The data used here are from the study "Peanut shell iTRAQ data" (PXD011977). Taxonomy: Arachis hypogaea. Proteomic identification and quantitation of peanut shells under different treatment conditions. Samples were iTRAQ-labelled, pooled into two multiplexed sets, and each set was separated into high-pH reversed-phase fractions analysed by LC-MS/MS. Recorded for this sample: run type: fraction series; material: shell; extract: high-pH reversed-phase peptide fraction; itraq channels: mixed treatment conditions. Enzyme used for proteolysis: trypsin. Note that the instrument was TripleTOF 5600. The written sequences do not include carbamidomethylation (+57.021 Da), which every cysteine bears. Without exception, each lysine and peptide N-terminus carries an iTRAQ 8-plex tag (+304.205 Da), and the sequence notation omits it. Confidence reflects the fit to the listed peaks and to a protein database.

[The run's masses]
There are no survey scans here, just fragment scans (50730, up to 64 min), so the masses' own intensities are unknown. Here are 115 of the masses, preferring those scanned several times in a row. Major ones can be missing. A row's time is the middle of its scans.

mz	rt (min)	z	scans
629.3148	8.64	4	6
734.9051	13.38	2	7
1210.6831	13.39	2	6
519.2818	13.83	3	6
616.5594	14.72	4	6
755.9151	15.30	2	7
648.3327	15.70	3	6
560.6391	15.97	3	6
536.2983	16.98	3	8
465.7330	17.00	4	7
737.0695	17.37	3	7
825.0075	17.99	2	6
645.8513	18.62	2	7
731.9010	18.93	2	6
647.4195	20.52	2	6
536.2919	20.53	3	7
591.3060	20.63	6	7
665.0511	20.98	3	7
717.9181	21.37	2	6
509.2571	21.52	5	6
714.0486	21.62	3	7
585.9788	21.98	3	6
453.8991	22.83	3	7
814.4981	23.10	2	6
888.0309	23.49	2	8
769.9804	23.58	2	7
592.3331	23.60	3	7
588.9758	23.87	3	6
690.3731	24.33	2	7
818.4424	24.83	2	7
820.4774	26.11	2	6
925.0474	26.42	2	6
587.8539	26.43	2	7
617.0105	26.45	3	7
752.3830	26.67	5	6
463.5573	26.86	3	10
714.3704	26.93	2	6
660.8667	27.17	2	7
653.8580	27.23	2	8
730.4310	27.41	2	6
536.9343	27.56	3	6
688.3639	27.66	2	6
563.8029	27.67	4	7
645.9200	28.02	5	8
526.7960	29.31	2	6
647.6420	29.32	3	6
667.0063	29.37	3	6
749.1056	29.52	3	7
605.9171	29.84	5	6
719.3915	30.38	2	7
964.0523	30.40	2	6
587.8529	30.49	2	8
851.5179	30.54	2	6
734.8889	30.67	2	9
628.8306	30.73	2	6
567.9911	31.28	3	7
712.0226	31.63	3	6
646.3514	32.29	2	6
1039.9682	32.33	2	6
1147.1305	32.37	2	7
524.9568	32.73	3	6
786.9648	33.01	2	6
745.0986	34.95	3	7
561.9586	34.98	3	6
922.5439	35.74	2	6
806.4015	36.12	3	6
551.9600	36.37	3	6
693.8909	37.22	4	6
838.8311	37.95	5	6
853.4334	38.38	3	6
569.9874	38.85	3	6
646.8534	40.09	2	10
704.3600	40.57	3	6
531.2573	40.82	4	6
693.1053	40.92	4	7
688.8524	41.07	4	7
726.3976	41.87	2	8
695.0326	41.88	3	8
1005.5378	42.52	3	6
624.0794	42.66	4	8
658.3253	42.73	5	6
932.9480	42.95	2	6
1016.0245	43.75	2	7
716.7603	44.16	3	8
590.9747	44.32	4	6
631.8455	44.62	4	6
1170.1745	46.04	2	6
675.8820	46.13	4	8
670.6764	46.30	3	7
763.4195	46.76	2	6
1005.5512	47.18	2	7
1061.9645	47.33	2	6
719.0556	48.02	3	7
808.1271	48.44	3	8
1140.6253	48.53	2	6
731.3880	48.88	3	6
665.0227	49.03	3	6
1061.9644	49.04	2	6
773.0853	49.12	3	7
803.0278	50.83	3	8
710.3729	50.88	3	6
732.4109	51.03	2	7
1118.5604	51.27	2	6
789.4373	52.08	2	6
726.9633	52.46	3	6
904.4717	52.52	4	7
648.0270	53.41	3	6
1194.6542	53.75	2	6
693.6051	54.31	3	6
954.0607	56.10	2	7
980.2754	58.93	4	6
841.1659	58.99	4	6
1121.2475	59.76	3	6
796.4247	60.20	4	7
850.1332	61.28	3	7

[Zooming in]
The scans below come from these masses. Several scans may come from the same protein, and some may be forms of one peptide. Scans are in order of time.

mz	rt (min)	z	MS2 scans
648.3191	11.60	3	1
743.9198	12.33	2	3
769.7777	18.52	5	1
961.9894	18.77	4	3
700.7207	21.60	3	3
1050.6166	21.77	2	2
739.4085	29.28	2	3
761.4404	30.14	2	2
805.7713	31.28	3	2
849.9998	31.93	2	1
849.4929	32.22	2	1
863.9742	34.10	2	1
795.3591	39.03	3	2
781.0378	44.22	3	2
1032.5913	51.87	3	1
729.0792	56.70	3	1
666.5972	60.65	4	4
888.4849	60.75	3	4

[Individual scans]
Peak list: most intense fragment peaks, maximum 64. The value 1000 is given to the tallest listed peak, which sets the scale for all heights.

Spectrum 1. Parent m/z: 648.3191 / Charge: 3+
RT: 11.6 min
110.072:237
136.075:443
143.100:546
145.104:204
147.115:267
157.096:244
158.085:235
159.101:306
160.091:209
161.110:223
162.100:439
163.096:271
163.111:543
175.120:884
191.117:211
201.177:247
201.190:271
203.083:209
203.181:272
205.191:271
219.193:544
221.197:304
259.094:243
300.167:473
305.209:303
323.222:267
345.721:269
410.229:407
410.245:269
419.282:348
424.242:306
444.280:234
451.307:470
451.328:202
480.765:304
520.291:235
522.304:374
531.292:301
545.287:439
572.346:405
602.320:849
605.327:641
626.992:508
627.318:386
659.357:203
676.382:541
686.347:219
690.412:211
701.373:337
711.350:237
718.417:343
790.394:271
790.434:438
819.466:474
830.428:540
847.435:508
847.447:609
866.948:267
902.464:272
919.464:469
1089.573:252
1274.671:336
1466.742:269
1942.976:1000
Peak assignments:
| m/z | ion |
|---|---|
| 136.075 | imm Y |
| 175.120 | y1 |
| 522.304 | y4 |
| 545.287 | b6^2 |
| 572.346 | b2-NH3 |
| 602.320 | b7^2 |
| 676.382 | y6-CH4SO |
| 690.412 | a3 |
| 711.350 | b9^2 |
| 718.417 | b3 |
| 819.466 | a4 |
| 830.428 | b4-NH3 |
| 847.447 | b4 |
| 919.464 | y8-CH4SO |
| 1089.573 | b6 |
| 1274.671 | b8 |
Candidate: RQEEIENAM[Oxidation]YLAR
Confidence: 99%
Protein: Band 7 domain-containing protein (Ahy_B03g062491, A0A444ZUB0)

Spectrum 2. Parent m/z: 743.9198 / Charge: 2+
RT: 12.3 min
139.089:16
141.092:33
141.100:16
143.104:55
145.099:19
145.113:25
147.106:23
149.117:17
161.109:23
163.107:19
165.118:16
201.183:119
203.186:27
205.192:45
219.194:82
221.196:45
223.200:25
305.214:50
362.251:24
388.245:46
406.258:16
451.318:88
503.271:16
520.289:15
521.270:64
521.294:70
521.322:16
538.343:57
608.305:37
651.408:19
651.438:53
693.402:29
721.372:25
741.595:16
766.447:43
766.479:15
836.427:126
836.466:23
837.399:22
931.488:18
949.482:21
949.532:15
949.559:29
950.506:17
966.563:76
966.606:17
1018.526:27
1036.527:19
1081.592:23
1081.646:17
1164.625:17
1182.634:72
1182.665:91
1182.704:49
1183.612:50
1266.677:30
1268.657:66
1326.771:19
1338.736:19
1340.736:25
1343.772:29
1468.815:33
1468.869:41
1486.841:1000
Peak assignments:
| m/z | ion |
|---|---|
| 406.258 | b1 |
| 451.318 | y1 |
| 503.271 | b2-H2O |
| 521.294 | b2 |
| 521.322 | y2-NH3 |
| 538.343 | y2 |
| 651.438 | y3 |
| 766.447 | y4 |
| 836.427 | b5 |
| 931.488 | b6-H2O |
| 949.532 | b6 |
| 949.559 | y6-NH3 |
| 966.563 | y6 |
| 1018.526 | b7-H2O |
| 1036.527 | b7 |
| 1081.592 | y7 |
| 1486.841 | precursor |
Candidate: TDSIDLSK
Confidence: 99%
Protein: Heat shock 70 kDa protein, mitochondrial (Ahy_A10g050887, A0A445BAR6)

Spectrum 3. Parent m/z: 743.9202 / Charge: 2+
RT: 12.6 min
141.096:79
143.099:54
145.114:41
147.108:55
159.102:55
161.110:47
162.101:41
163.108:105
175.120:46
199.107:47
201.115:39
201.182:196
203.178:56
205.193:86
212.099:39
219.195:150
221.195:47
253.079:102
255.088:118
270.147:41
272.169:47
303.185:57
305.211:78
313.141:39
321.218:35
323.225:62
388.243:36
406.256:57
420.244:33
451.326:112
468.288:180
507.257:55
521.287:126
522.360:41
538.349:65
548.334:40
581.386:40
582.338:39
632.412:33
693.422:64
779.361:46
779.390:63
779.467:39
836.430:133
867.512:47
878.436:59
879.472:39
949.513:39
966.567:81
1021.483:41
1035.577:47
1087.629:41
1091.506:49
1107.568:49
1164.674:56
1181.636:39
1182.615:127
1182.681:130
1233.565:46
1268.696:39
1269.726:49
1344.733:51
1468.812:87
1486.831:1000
The same precursor as scan 2 and at about the same time. Shared peaks include scan 2's b1, b2, b5, b6, y2 and y6.
Peak assignments:
| m/z | ion |
|---|---|
| 305.211 | tag ion |
| 406.256 | b1 |
| 521.287 | b2 |
| 538.349 | y2 |
| 836.430 | b5 |
| 949.513 | b6 |
| 966.567 | y6 |
Candidate: TDSIDLSK
Confidence: 90%
Protein: Heat shock 70 kDa protein, mitochondrial (Ahy_A10g050887, A0A445BAR6)

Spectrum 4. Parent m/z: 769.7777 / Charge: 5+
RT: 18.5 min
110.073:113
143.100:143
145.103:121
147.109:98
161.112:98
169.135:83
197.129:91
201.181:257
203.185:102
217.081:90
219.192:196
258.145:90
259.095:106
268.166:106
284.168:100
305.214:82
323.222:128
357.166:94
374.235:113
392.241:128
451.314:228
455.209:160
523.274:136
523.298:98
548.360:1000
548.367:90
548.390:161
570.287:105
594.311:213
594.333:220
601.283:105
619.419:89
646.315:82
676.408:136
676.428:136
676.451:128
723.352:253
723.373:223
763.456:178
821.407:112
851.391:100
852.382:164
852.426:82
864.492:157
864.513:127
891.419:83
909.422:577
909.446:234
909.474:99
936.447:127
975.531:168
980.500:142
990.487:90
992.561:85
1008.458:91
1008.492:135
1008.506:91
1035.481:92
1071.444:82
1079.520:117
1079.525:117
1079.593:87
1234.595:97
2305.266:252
Peak assignments:
| m/z | ion |
|---|---|
| 258.145 | internal-VAS |
| 268.166 | internal-PVA |
| 392.241 | b1 |
| 451.314 | y1 |
| 523.274 | b2 |
| 548.367 | y2 |
| 570.287 | internal-PVASQS |
| 594.311 | b3 |
| 676.428 | y4 |
| 723.352 | b4 |
| 763.456 | y5 |
| 852.426 | y15-NH3^2 |
| 864.513 | y6 |
| 891.419 | b6-H2O |
| 909.422 | b6 |
| 975.531 | y7-NH3 |
| 980.500 | a7 |
| 990.487 | b7-H2O |
| 992.561 | y7 |
| 1008.492 | b7 |
| 1079.525 | b8 |
Candidate: SMAEEGVASSSPVASQSSQGAN[Deamidated]GLSEVQTSGAPK
Confidence: 65%
Not ruled out: SMAEEGVASSSPVASQSSQGANGLSEVQTSGAPK at M+1 (confidence 20%)
The 1 Da shift has two readings: isotope or deamidation.
Protein: Arf-GAP domain-containing protein (Ahy_A01g004093, A0A445EVC7)

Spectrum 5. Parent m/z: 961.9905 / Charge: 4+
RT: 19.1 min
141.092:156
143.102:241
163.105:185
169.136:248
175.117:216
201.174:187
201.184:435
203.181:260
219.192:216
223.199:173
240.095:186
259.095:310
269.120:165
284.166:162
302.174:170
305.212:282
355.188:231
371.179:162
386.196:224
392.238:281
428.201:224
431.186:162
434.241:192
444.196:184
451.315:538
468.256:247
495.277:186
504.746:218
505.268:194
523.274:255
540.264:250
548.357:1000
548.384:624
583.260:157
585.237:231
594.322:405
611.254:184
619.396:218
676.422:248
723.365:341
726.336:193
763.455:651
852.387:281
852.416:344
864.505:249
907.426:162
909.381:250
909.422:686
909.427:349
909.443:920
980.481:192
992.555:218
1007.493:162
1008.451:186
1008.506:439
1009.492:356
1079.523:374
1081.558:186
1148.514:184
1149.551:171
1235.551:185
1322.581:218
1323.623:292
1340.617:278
Peak assignments:
| m/z | ion |
|---|---|
| 305.212 | tag ion |
| 392.238 | b1 |
| 431.186 | internal-QSSQ |
| 451.315 | y1 |
| 495.277 | a2 |
| 505.268 | b2-H2O |
| 523.274 | b2 |
| 548.357 | y2 |
| 594.322 | b3 |
| 619.396 | y3 |
| 676.422 | y4 |
| 723.365 | b4 |
| 763.455 | y5 |
| 852.416 | b5 |
| 864.505 | y6 |
| 909.427 | b6 |
| 992.555 | y7 |
| 1008.506 | b7 |
| 1079.523 | b8 |
| 1340.617 | b11 |
Candidate: SMAEEGVASSSPVASQSSQGAN[Deamidated]GLSEVQTSGAPK
Confidence: 45%
Not ruled out: SMAEEGVASSSPVASQSSQGANGLSEVQTSGAPK at M+1 (confidence 40%)
The 1 Da shift has two readings: isotope or deamidation.
Protein: Arf-GAP domain-containing protein (Ahy_A01g004093, A0A445EVC7)

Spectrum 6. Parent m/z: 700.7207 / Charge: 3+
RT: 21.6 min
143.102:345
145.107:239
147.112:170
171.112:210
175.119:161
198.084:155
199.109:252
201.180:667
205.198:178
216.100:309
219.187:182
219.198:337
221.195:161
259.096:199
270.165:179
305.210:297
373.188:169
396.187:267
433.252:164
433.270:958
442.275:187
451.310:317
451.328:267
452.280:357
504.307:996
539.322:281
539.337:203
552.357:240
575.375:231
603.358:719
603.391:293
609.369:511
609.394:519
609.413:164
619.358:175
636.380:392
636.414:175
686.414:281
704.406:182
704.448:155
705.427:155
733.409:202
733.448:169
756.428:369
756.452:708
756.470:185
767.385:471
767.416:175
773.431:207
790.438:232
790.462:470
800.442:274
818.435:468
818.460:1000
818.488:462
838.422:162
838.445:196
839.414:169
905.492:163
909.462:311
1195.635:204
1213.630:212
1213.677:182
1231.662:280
Peak assignments:
| m/z | ion |
|---|---|
| 305.210 | tag ion |
| 433.270 | b1 |
| 451.310 | y1 |
| 504.307 | b2 |
| 552.357 | y2 |
| 575.375 | a3 |
| 609.394 | y3 |
| 686.414 | b4-H2O |
| 756.452 | y4 |
| 790.438 | y12-NH3^2 |
| 800.442 | b5-H2O |
| 818.460 | b5 |
| 1213.630 | b9-H2O |
| 1231.662 | b9 |
Candidate: QAVTNPTNTLFGTK
Confidence: 99%
Protein: a variant or close relative of Heat shock 70 kDa protein, mitochondrial (Ahy_A10g050887, A0A445BAR6)

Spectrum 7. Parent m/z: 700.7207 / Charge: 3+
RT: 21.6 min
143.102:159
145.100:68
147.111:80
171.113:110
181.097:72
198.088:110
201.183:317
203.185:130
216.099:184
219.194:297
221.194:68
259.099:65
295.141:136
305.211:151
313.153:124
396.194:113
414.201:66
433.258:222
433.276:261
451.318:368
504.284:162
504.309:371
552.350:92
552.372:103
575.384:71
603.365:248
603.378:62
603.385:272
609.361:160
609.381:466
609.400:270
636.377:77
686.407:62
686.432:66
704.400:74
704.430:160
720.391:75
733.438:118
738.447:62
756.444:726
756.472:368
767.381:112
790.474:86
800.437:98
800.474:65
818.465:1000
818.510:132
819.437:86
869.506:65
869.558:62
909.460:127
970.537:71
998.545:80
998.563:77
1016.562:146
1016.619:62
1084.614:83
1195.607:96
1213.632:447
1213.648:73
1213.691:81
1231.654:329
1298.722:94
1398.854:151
Same precursor as scan 6 and at about the same time. Recurring here: scan 6's b1, b2, b5, b9, y1, y3 and y4.
Peak assignments:
| m/z | ion |
|---|---|
| 171.113 | internal-AV |
| 198.088 | internal-TN-H2O |
| 216.099 | internal-TN |
| 295.141 | internal-TNP-H2O |
| 305.211 | tag ion |
| 313.153 | internal-TNP |
| 433.276 | b1 |
| 451.318 | y1 |
| 504.309 | b2 |
| 552.372 | y2 |
| 575.384 | a3 |
| 603.378 | b3 |
| 609.381 | y3 |
| 686.407 | b4-H2O |
| 704.430 | b4 |
| 738.447 | y4-H2O |
| 756.444 | y4 |
| 790.474 | a5 |
| 818.465 | b5 |
| 998.563 | b7-H2O |
| 1016.562 | b7 |
| 1084.614 | y7 |
| 1213.648 | b9-H2O |
| 1231.654 | b9 |
Candidate: QAVTNPTNTLFGTK
Confidence: 99%
Protein: a variant or close relative of Heat shock 70 kDa protein, mitochondrial (Ahy_A10g050887, A0A445BAR6)

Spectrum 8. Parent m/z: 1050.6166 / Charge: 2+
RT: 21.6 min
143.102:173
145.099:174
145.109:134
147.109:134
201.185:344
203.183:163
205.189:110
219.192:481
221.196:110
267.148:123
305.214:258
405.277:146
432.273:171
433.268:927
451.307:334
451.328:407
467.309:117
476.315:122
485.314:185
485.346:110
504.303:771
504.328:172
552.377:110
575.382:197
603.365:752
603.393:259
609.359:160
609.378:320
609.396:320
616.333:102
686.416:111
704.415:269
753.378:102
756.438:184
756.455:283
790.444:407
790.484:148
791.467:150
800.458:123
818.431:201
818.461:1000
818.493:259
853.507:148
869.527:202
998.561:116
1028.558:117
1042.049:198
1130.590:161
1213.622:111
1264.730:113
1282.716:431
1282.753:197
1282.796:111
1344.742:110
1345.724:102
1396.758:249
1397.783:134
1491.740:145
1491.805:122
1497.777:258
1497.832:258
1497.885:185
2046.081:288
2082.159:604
Same neutral mass as scan 6, in a different charge state and at about the same time. Shared peaks include that scan's b1, b2, b5, y1, y3 and y4.
Peak assignments:
| m/z | ion |
|---|---|
| 405.277 | a1 |
| 433.268 | b1 |
| 451.307 | y1 |
| 476.315 | a2 |
| 504.303 | b2 |
| 552.377 | y2 |
| 575.382 | a3 |
| 603.365 | b3 |
| 609.396 | y3 |
| 686.416 | b4-H2O |
| 704.415 | b4 |
| 756.455 | y4 |
| 790.444 | y12-NH3^2 |
| 800.458 | b5-H2O |
| 818.461 | b5 |
| 869.527 | y5 |
| 998.561 | b7-H2O |
| 1130.590 | b8 |
| 1213.622 | b9-H2O |
| 1264.730 | y9-H2O |
| 1282.716 | y9 |
| 1344.742 | b10 |
| 1396.758 | y10 |
| 1491.805 | b11 |
| 1497.832 | y11 |
Candidate: QAVTNPTNTLFGTK
Confidence: 99%
Protein: a variant or close relative of Heat shock 70 kDa protein, mitochondrial (Ahy_A10g050887, A0A445BAR6)

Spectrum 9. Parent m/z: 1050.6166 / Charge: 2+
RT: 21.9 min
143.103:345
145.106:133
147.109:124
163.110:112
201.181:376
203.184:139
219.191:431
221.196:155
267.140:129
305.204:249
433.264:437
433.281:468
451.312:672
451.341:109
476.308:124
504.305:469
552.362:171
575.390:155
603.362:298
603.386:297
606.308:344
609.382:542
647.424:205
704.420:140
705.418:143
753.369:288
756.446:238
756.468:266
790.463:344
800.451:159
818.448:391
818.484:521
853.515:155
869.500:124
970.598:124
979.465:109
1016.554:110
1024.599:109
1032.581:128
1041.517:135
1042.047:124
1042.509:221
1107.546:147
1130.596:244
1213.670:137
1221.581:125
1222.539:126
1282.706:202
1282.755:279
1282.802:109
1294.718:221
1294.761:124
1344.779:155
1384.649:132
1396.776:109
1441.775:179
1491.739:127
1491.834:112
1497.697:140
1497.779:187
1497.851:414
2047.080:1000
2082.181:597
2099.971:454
Same precursor as scan 8 and at about the same time. The peaks in common include scan 8's b5, b8, b11, y1, y3, y4, y10 and y11.
Peak assignments:
| m/z | ion |
|---|---|
| 433.264 | b1 |
| 451.312 | y1 |
| 476.308 | a2 |
| 504.305 | b2 |
| 552.362 | y2 |
| 575.390 | a3 |
| 603.386 | b3 |
| 609.382 | y3 |
| 704.420 | b4 |
| 756.446 | y4 |
| 790.463 | a5 |
| 800.451 | b5-H2O |
| 818.448 | b5 |
| 970.598 | y6 |
| 1016.554 | b7 |
| 1130.596 | b8 |
| 1213.670 | b9-H2O |
| 1282.755 | y9 |
| 1396.776 | y10 |
| 1491.834 | b11 |
| 1497.851 | y11 |
Candidate: QAVTNPTNTLFGTK
Confidence: 99%
Protein: a variant or close relative of Heat shock 70 kDa protein, mitochondrial (Ahy_A10g050887, A0A445BAR6)

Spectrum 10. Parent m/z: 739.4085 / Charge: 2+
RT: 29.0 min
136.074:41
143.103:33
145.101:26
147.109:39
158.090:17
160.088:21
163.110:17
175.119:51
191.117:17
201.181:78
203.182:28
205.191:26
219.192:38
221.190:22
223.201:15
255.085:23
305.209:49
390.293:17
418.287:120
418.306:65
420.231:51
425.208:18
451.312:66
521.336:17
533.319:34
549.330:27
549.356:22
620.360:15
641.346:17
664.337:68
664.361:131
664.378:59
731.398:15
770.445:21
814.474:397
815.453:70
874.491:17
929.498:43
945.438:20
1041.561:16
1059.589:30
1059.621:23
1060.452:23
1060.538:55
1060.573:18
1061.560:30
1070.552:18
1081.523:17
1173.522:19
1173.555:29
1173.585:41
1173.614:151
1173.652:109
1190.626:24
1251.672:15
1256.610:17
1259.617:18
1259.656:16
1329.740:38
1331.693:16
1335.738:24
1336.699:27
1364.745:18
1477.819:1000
Peak assignments:
| m/z | ion |
|---|---|
| 158.090 | y1-NH3 |
| 175.119 | y1 |
| 305.209 | tag ion |
| 390.293 | a1 |
| 418.287 | b1 |
| 521.336 | a2 |
| 549.330 | b2 |
| 664.361 | b3 |
| 814.474 | y7 |
| 874.491 | b5 |
| 929.498 | y8 |
| 1060.538 | y9 |
| 1173.614 | b8-NH3 |
| 1190.626 | b8 |
| 1477.819 | precursor |
Candidate: LMDPITTNLR
Confidence: 99%
Protein: Uncharacterized protein (Ahy_A01g003836, A0A445EU15)

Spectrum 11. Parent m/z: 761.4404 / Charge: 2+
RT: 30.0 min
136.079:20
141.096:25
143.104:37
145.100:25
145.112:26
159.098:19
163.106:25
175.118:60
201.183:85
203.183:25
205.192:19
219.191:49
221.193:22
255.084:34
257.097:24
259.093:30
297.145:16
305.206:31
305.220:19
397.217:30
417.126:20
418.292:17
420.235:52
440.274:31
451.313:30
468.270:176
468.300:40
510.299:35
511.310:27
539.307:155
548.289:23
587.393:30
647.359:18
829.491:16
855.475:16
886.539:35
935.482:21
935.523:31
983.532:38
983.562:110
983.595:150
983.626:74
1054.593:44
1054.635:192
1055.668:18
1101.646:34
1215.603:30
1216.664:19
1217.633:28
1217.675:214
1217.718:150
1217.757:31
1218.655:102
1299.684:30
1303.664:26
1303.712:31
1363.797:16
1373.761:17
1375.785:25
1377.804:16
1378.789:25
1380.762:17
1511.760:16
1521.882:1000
Peak assignments:
| m/z | ion |
|---|---|
| 136.079 | imm Y |
| 175.118 | y1 |
| 440.274 | a1 |
| 468.270 | b1 |
| 510.299 | internal-PGIEI |
| 511.310 | a2 |
| 539.307 | b2 |
| 587.393 | y5 |
| 886.539 | y8 |
| 935.523 | b6 |
| 983.595 | y9 |
| 1054.635 | y10 |
Candidate: YAPGIEIISVR
Confidence: 99%
Protein: Band 7 domain-containing protein (Ahy_B03g062491, A0A444ZUB0)

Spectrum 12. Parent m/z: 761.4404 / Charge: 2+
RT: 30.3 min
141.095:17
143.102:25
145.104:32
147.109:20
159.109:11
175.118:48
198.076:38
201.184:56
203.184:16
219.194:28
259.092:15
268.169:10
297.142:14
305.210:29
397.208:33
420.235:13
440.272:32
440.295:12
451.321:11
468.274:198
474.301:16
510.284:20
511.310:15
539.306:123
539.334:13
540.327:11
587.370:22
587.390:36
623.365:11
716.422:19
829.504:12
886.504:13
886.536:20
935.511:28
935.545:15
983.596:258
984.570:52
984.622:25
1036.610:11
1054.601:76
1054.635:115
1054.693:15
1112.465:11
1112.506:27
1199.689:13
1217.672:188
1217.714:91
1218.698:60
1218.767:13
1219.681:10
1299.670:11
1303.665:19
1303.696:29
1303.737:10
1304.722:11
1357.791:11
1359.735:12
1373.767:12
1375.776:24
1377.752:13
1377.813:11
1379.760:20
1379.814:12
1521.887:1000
The same precursor as scan 11 and at about the same time. Shared peaks include scan 11's b1, b2, b6, y1, y5, y8, y9 and y10.
Peak assignments:
| m/z | ion |
|---|---|
| 175.118 | y1 |
| 305.210 | tag ion |
| 397.208 | internal-PGIE |
| 440.272 | a1 |
| 468.274 | b1 |
| 474.301 | y4 |
| 511.310 | a2 |
| 539.306 | b2 |
| 587.390 | y5 |
| 716.422 | y6 |
| 829.504 | y7 |
| 886.536 | y8 |
| 935.511 | b6 |
| 983.596 | y9 |
| 1036.610 | y10-H2O |
| 1054.635 | y10 |
| 1521.887 | precursor |
Candidate: YAPGIEIISVR
Confidence: 99%
Protein: Band 7 domain-containing protein (Ahy_B03g062491, A0A444ZUB0)

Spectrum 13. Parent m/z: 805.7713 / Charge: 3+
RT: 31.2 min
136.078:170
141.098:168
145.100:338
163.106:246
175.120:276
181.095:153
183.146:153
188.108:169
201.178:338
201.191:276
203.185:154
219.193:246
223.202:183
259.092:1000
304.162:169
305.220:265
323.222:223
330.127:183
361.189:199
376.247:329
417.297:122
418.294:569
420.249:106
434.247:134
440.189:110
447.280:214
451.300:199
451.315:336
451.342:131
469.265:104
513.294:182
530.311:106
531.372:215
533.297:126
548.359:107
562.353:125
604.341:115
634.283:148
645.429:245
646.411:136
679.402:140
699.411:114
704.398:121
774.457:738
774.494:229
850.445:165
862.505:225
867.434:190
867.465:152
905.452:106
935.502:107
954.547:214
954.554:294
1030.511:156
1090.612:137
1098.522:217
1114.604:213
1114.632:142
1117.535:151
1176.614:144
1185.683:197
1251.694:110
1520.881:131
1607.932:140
Peak assignments:
| m/z | ion |
|---|---|
| 136.078 | imm Y |
| 418.294 | b1 |
| 451.315 | y1 |
| 531.372 | b2 |
| 645.429 | b3 |
| 679.402 | y3 |
| 774.457 | b4 |
| 850.445 | y5-NH3 |
| 867.465 | y5 |
| 954.554 | b6-H2O |
| 1030.511 | y6 |
| 1114.632 | b8 |
| 1117.535 | y7 |
| 1185.683 | b9 |
Candidate: IINEPTAAALSYGMNNK
Confidence: 99%
Protein: Heat shock 70 kDa protein, mitochondrial (Ahy_A10g050887, A0A445BAR6)

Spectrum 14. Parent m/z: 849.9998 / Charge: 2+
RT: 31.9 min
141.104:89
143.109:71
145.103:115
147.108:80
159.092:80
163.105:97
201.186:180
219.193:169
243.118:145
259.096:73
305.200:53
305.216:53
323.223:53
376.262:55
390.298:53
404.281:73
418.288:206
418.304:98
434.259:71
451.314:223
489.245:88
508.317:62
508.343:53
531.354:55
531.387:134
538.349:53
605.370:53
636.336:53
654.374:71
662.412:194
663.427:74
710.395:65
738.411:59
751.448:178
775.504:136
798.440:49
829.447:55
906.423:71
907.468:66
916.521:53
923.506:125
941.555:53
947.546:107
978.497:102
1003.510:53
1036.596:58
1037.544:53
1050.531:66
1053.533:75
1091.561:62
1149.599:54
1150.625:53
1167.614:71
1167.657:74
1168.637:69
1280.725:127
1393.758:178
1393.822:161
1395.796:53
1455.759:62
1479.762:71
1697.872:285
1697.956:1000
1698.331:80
Peak assignments:
| m/z | ion |
|---|---|
| 390.298 | a1 |
| 418.304 | b1 |
| 451.314 | y1 |
| 508.343 | y2 |
| 531.387 | b2 |
| 662.412 | b3 |
| 751.448 | y5 |
| 775.504 | b4 |
| 923.506 | y7 |
| 947.546 | b6 |
| 1036.596 | y8 |
| 1150.625 | y9-NH3 |
| 1167.614 | y9 |
| 1280.725 | y10 |
Candidate: LLMIGDSGVGK at M+1
Confidence: 99%
Protein: Ras-related protein (Ahy_A03g012161, A0A445DSR7)

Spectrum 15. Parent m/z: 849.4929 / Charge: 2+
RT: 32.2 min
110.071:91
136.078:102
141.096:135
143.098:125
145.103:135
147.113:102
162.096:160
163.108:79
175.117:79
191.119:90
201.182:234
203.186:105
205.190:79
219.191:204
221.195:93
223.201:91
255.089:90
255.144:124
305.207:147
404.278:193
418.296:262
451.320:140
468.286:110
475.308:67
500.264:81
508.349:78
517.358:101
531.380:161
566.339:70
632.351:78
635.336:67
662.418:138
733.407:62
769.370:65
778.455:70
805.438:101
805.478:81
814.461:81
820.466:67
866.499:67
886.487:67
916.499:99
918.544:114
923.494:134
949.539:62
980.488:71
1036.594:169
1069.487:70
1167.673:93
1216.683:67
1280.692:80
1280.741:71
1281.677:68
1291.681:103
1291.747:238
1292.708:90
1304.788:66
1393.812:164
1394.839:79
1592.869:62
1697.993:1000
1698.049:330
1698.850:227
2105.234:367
Peak assignments:
| m/z | ion |
|---|---|
| 418.296 | b1 |
| 451.320 | y1 |
| 508.349 | y2 |
| 531.380 | b2 |
| 632.351 | y10-NH3^2 |
| 662.418 | b3 |
| 866.499 | y6 |
| 923.494 | y7 |
| 1036.594 | y8 |
| 1280.741 | y10 |
Candidate: LLMIGDSGVGK
Confidence: 99%
Protein: Ras-related protein (Ahy_A03g012161, A0A445DSR7)

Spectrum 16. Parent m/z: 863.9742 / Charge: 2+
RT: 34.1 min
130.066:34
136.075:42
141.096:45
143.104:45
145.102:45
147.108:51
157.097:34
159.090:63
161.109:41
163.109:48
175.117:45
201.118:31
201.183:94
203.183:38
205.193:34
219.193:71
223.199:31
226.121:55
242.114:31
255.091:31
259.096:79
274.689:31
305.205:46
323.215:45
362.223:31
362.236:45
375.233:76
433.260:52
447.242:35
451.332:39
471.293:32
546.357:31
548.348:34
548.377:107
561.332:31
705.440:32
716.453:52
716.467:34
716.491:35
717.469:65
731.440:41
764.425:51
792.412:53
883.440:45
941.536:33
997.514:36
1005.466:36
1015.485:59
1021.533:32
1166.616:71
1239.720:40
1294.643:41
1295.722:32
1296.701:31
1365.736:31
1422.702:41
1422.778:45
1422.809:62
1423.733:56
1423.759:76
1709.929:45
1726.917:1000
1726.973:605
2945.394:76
Peak assignments:
| m/z | ion |
|---|---|
| 136.075 | imm Y |
| 175.117 | y1 |
| 362.236 | b1 |
| 375.233 | y3 |
| 561.332 | b3 |
| 731.440 | b5 |
| 883.440 | y7 |
| 1166.616 | y10 |
| 1365.736 | y12 |
Candidate: GAQGIIMVYDVTR
Confidence: 90%
Protein: Ras-related protein (Ahy_A03g012161, A0A445DSR7)

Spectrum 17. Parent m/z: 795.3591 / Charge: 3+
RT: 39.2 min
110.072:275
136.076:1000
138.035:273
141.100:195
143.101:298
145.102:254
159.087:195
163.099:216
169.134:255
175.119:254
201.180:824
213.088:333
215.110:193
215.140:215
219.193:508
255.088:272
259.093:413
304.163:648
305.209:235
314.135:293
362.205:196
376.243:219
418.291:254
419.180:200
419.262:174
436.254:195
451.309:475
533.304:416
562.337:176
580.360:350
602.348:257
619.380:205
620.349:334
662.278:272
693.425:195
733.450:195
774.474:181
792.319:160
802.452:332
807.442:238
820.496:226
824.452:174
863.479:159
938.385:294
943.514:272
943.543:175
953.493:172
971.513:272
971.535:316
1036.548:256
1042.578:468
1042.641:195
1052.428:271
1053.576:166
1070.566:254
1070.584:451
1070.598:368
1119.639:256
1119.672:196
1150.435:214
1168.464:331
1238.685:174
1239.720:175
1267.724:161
Peak assignments: none made
Candidate: no peptide assigned

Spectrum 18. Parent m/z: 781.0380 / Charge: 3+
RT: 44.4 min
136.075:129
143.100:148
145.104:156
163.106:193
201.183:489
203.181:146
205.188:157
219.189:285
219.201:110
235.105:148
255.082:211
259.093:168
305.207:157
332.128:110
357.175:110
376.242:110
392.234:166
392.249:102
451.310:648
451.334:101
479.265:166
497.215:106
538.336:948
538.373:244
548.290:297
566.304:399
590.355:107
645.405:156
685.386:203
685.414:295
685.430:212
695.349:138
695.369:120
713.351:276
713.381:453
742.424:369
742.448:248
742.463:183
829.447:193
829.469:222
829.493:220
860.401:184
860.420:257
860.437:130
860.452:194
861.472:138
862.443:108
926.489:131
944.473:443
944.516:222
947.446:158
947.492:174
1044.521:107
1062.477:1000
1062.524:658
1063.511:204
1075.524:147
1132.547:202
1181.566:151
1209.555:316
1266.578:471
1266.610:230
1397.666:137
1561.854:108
Peak assignments:
| m/z | ion |
|---|---|
| 392.249 | b1 |
| 451.310 | y1 |
| 548.290 | b3-H2O |
| 566.304 | b3 |
| 685.386 | a4 |
| 685.414 | y3 |
| 695.369 | b4-H2O |
| 713.381 | b4 |
| 742.448 | y4 |
| 829.469 | y5 |
| 860.452 | b5 |
| 926.489 | y6-H2O |
| 944.516 | y6 |
| 947.492 | b6 |
| 1062.524 | b7 |
| 1075.524 | y7 |
| 1132.547 | y8 |
| 1209.555 | b8 |
| 1266.610 | b9 |
| 1397.666 | b10 |
Candidate: SSSFFSDFGMDSGFSK
Confidence: 99%
Protein: Arf-GAP domain-containing protein (Ahy_A01g004093, A0A445EVC7)

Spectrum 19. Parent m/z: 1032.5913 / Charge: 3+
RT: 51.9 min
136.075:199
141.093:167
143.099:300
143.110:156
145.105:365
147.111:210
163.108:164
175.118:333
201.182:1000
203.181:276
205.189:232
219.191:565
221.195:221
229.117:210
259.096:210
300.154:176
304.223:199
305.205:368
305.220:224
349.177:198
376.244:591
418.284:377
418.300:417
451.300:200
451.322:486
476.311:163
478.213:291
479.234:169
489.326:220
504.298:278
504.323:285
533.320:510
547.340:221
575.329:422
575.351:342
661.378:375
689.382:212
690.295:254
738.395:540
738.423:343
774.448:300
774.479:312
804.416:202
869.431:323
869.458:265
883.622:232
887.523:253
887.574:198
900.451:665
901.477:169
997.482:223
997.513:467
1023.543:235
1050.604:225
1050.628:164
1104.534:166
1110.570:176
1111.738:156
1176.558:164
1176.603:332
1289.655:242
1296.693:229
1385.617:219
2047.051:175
Peak assignments:
| m/z | ion |
|---|---|
| 136.075 | imm Y |
| 300.154 | internal-LAD |
| 376.244 | b1 |
| 451.322 | y1 |
| 476.311 | a2 |
| 547.340 | a3 |
| 575.351 | b3 |
| 738.395 | b4 |
| 869.458 | b5 |
| 883.622 | y2 |
| 997.513 | b6 |
| 1110.570 | b7 |
| 1111.738 | y4 |
| 1296.693 | y17^2 |
Candidate: AQAYMQLADLDLAEFDIKK
Confidence: 99%
Protein: peptidylprolyl isomerase (Ahy_A04g019835, A0A445DGU8)

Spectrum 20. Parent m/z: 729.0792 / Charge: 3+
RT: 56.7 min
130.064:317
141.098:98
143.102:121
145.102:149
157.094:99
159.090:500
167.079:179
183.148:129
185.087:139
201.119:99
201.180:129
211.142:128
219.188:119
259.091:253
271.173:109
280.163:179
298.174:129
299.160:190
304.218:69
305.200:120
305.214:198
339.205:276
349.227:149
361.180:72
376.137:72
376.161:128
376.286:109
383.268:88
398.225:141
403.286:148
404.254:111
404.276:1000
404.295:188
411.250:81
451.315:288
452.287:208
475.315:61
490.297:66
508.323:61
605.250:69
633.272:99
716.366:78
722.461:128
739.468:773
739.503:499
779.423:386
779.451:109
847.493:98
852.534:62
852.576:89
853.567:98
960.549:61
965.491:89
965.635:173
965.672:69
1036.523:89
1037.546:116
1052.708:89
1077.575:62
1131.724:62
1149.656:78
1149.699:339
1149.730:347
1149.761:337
Peak assignments:
| m/z | ion |
|---|---|
| 159.090 | imm W |
| 271.173 | y2-NH3 |
| 280.163 | internal-PSI-H2O |
| 298.174 | internal-PSI |
| 376.286 | a1 |
| 404.276 | b1 |
| 722.461 | y6-NH3 |
| 739.468 | y6 |
| 779.423 | b4 |
| 852.576 | y7 |
| 965.491 | b5 |
| 965.635 | y8 |
| 1036.523 | b6 |
| 1131.724 | y10-H2O |
| 1149.730 | y10 |
Candidate: VPYDWAPSILPIQILR
Confidence: 90%
Protein: Neutral ceramidase (Ahy_A07g031091, A0A445C2T4)

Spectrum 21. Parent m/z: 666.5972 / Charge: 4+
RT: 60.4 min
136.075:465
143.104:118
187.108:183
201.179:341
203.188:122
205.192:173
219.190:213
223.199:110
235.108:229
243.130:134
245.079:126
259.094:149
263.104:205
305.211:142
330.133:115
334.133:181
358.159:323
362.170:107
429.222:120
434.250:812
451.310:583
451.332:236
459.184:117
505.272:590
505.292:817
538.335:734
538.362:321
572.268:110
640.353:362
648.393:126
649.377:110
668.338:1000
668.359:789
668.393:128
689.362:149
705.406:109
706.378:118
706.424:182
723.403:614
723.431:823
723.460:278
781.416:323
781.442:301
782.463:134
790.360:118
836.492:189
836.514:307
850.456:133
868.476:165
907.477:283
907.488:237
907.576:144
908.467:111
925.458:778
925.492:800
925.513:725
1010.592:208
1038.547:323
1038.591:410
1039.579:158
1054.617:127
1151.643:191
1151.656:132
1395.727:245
Peak assignments:
| m/z | ion |
|---|---|
| 136.075 | imm Y |
| 235.108 | internal-AY |
| 263.104 | internal-DF |
| 305.211 | tag ion |
| 358.159 | internal-LED |
| 362.170 | internal-VDF |
| 434.250 | b1 |
| 451.310 | y1 |
| 505.292 | b2 |
| 640.353 | a3 |
| 648.393 | y3-H2O |
| 649.377 | y3-NH3 |
| 668.359 | b3 |
| 705.406 | y4-H2O |
| 723.431 | y4 |
| 781.442 | b4 |
| 836.514 | y5 |
| 850.456 | b5-H2O |
| 868.476 | b5 |
| 907.488 | b6-H2O |
| 925.492 | b6 |
| 1038.591 | b7 |
| 1054.617 | y7 |
| 1151.643 | y8-H2O |
| 1151.656 | b8 |
| 1395.727 | b10 |
Candidate: EAYLSGLLEDVDFALGQSK
Confidence: 99%
Protein: Purple acid phosphatase (Ahy_B03g061944, A0A444ZSJ4)

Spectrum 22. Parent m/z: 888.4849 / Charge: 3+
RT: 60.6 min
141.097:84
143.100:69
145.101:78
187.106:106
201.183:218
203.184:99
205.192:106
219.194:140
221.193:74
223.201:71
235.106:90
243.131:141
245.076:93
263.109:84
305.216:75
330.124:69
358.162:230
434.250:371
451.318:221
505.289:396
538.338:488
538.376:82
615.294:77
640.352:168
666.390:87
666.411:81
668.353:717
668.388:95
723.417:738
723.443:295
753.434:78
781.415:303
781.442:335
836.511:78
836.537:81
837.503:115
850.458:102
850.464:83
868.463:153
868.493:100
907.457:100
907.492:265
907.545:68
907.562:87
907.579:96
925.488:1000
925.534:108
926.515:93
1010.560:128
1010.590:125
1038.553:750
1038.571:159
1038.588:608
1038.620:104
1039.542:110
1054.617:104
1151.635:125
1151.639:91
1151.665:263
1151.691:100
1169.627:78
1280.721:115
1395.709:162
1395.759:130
Same neutral mass as scan 21, in a different charge state and at about the same time. The peaks in common include that scan's b6, b7, b8, b10, y1, y4, y5 and y7.
Peak assignments:
| m/z | ion |
|---|---|
| 235.106 | internal-AY |
| 243.131 | internal-LE |
| 245.076 | internal-ED |
| 358.162 | internal-LED |
| 434.250 | b1 |
| 451.318 | y1 |
| 505.289 | b2 |
| 640.352 | a3 |
| 666.411 | y3 |
| 668.353 | b3 |
| 723.443 | y4 |
| 781.442 | b4 |
| 836.511 | y5 |
| 850.464 | b5-H2O |
| 868.463 | b5 |
| 907.492 | b6-H2O |
| 907.545 | y6 |
| 925.488 | b6 |
| 1038.571 | b7 |
| 1054.617 | y7 |
| 1151.635 | y8-H2O |
| 1151.665 | b8 |
| 1169.627 | y8 |
| 1280.721 | b9 |
| 1395.709 | b10 |
Candidate: EAYLSGLLEDVDFALGQSK
Confidence: 99%
Protein: Purple acid phosphatase (Ahy_B03g061944, A0A444ZSJ4)

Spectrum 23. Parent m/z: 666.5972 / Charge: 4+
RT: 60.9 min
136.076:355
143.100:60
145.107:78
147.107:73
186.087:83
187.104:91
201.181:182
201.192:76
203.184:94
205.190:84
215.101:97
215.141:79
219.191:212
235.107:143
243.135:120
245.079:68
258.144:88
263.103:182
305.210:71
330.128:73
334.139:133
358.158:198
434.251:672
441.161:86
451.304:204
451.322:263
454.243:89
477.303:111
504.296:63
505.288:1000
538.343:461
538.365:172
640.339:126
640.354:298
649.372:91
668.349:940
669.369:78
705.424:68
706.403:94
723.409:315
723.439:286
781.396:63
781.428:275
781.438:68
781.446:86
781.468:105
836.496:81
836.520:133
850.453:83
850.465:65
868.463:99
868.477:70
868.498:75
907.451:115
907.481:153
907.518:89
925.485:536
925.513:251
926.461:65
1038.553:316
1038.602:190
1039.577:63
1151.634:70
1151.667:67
Same precursor as scan 21 and at about the same time. The peaks in common include that scan's b3, b4, b5, b6, b8, y1, y4 and y5.
Peak assignments:
| m/z | ion |
|---|---|
| 136.076 | imm Y |
| 186.087 | internal-GQ |
| 215.101 | internal-DV |
| 235.107 | internal-AY |
| 243.135 | internal-LE |
| 245.079 | internal-ED |
| 258.144 | internal-LSG |
| 263.103 | internal-DF |
| 305.210 | tag ion |
| 330.128 | internal-DVD |
| 334.139 | internal-DFA |
| 358.158 | internal-LED |
| 434.251 | b1 |
| 451.322 | y1 |
| 477.303 | a2 |
| 505.288 | b2 |
| 538.343 | y2 |
| 640.354 | a3 |
| 649.372 | y3-NH3 |
| 668.349 | b3 |
| 705.424 | y4-H2O |
| 706.403 | y4-NH3 |
| 723.439 | y4 |
| 781.438 | b4 |
| 836.520 | y5 |
| 850.465 | b5-H2O |
| 868.477 | b5 |
| 907.481 | b6-H2O |
| 925.485 | b6 |
| 1151.634 | y8-H2O |
| 1151.667 | b8 |
Candidate: EAYLSGLLEDVDFALGQSK
Confidence: 99%
Protein: Purple acid phosphatase (Ahy_B03g061944, A0A444ZSJ4)

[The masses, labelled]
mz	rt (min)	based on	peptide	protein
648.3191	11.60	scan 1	RQEEIENAM[Oxidation]YLAR	Band 7 domain-containing protein (A0A444ZUB0)
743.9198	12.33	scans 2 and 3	TDSIDLSK	Heat shock 70 kDa protein, mitochondrial (A0A445BAR6)
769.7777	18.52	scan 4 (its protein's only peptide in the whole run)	SMAEEGVASSSPVASQSSQGAN[Deamidated]GLSEVQTSGAPK (uncertain)	Arf-GAP domain-containing protein (A0A445EVC7) (rests on one peptide)
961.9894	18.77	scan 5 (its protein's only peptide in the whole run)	SMAEEGVASSSPVASQSSQGAN[Deamidated]GLSEVQTSGAPK (uncertain)	Arf-GAP domain-containing protein (A0A445EVC7) (rests on one peptide)
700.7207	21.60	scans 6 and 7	QAVTNPTNTLFGTK	a variant or close relative of Heat shock 70 kDa protein, mitochondrial (A0A445BAR6)
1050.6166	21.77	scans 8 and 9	QAVTNPTNTLFGTK	a variant or close relative of Heat shock 70 kDa protein, mitochondrial (A0A445BAR6)
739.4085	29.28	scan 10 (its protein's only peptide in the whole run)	LMDPITTNLR	Uncharacterized protein (A0A445EU15) (rests on one peptide)
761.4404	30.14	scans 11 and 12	YAPGIEIISVR	Band 7 domain-containing protein (A0A444ZUB0)
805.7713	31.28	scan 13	IINEPTAAALSYGMNNK	Heat shock 70 kDa protein, mitochondrial (A0A445BAR6)
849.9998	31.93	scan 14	LLMIGDSGVGK at M+1	Ras-related protein (A0A445DSR7)
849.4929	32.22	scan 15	LLMIGDSGVGK	Ras-related protein (A0A445DSR7)
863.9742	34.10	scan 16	GAQGIIMVYDVTR	Ras-related protein (A0A445DSR7)
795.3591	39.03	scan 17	no label	-
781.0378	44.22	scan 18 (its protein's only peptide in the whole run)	SSSFFSDFGMDSGFSK	Arf-GAP domain-containing protein (A0A445EVC7) (rests on one peptide)
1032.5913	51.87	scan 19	AQAYMQLADLDLAEFDIKK	peptidylprolyl isomerase (A0A445DGU8)
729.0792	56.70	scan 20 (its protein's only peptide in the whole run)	VPYDWAPSILPIQILR	Neutral ceramidase (A0A445C2T4) (rests on one peptide)
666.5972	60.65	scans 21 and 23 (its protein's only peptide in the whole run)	EAYLSGLLEDVDFALGQSK	Purple acid phosphatase (A0A444ZSJ4) (rests on one peptide)
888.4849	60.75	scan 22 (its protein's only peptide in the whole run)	EAYLSGLLEDVDFALGQSK	Purple acid phosphatase (A0A444ZSJ4) (rests on one peptide)

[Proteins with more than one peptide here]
- Scans 1, 11 and 12: 2 peptides of Band 7 domain-containing protein (Ahy_B03g062491, A0A444ZUB0). These scans cover residues 193-203 and 275-287 of its 364 residues.
- Scans 2, 3, 6, 7, 8, 9 and 13: 3 peptides of Heat shock 70 kDa protein, mitochondrial (Ahy_A10g050887, A0A445BAR6) or of its close relatives.
- Scans 4, 5 and 18: 2 peptides of Arf-GAP domain-containing protein (Ahy_A01g004093, A0A445EVC7). These scans cover residues 76-109 and 222-237 of its 358 residues.
- Scans 14, 15 and 16: 2 peptides of Ras-related protein (Ahy_A03g012161, A0A445DSR7). These scans cover residues 16-26 and 84-96 of its 209 residues.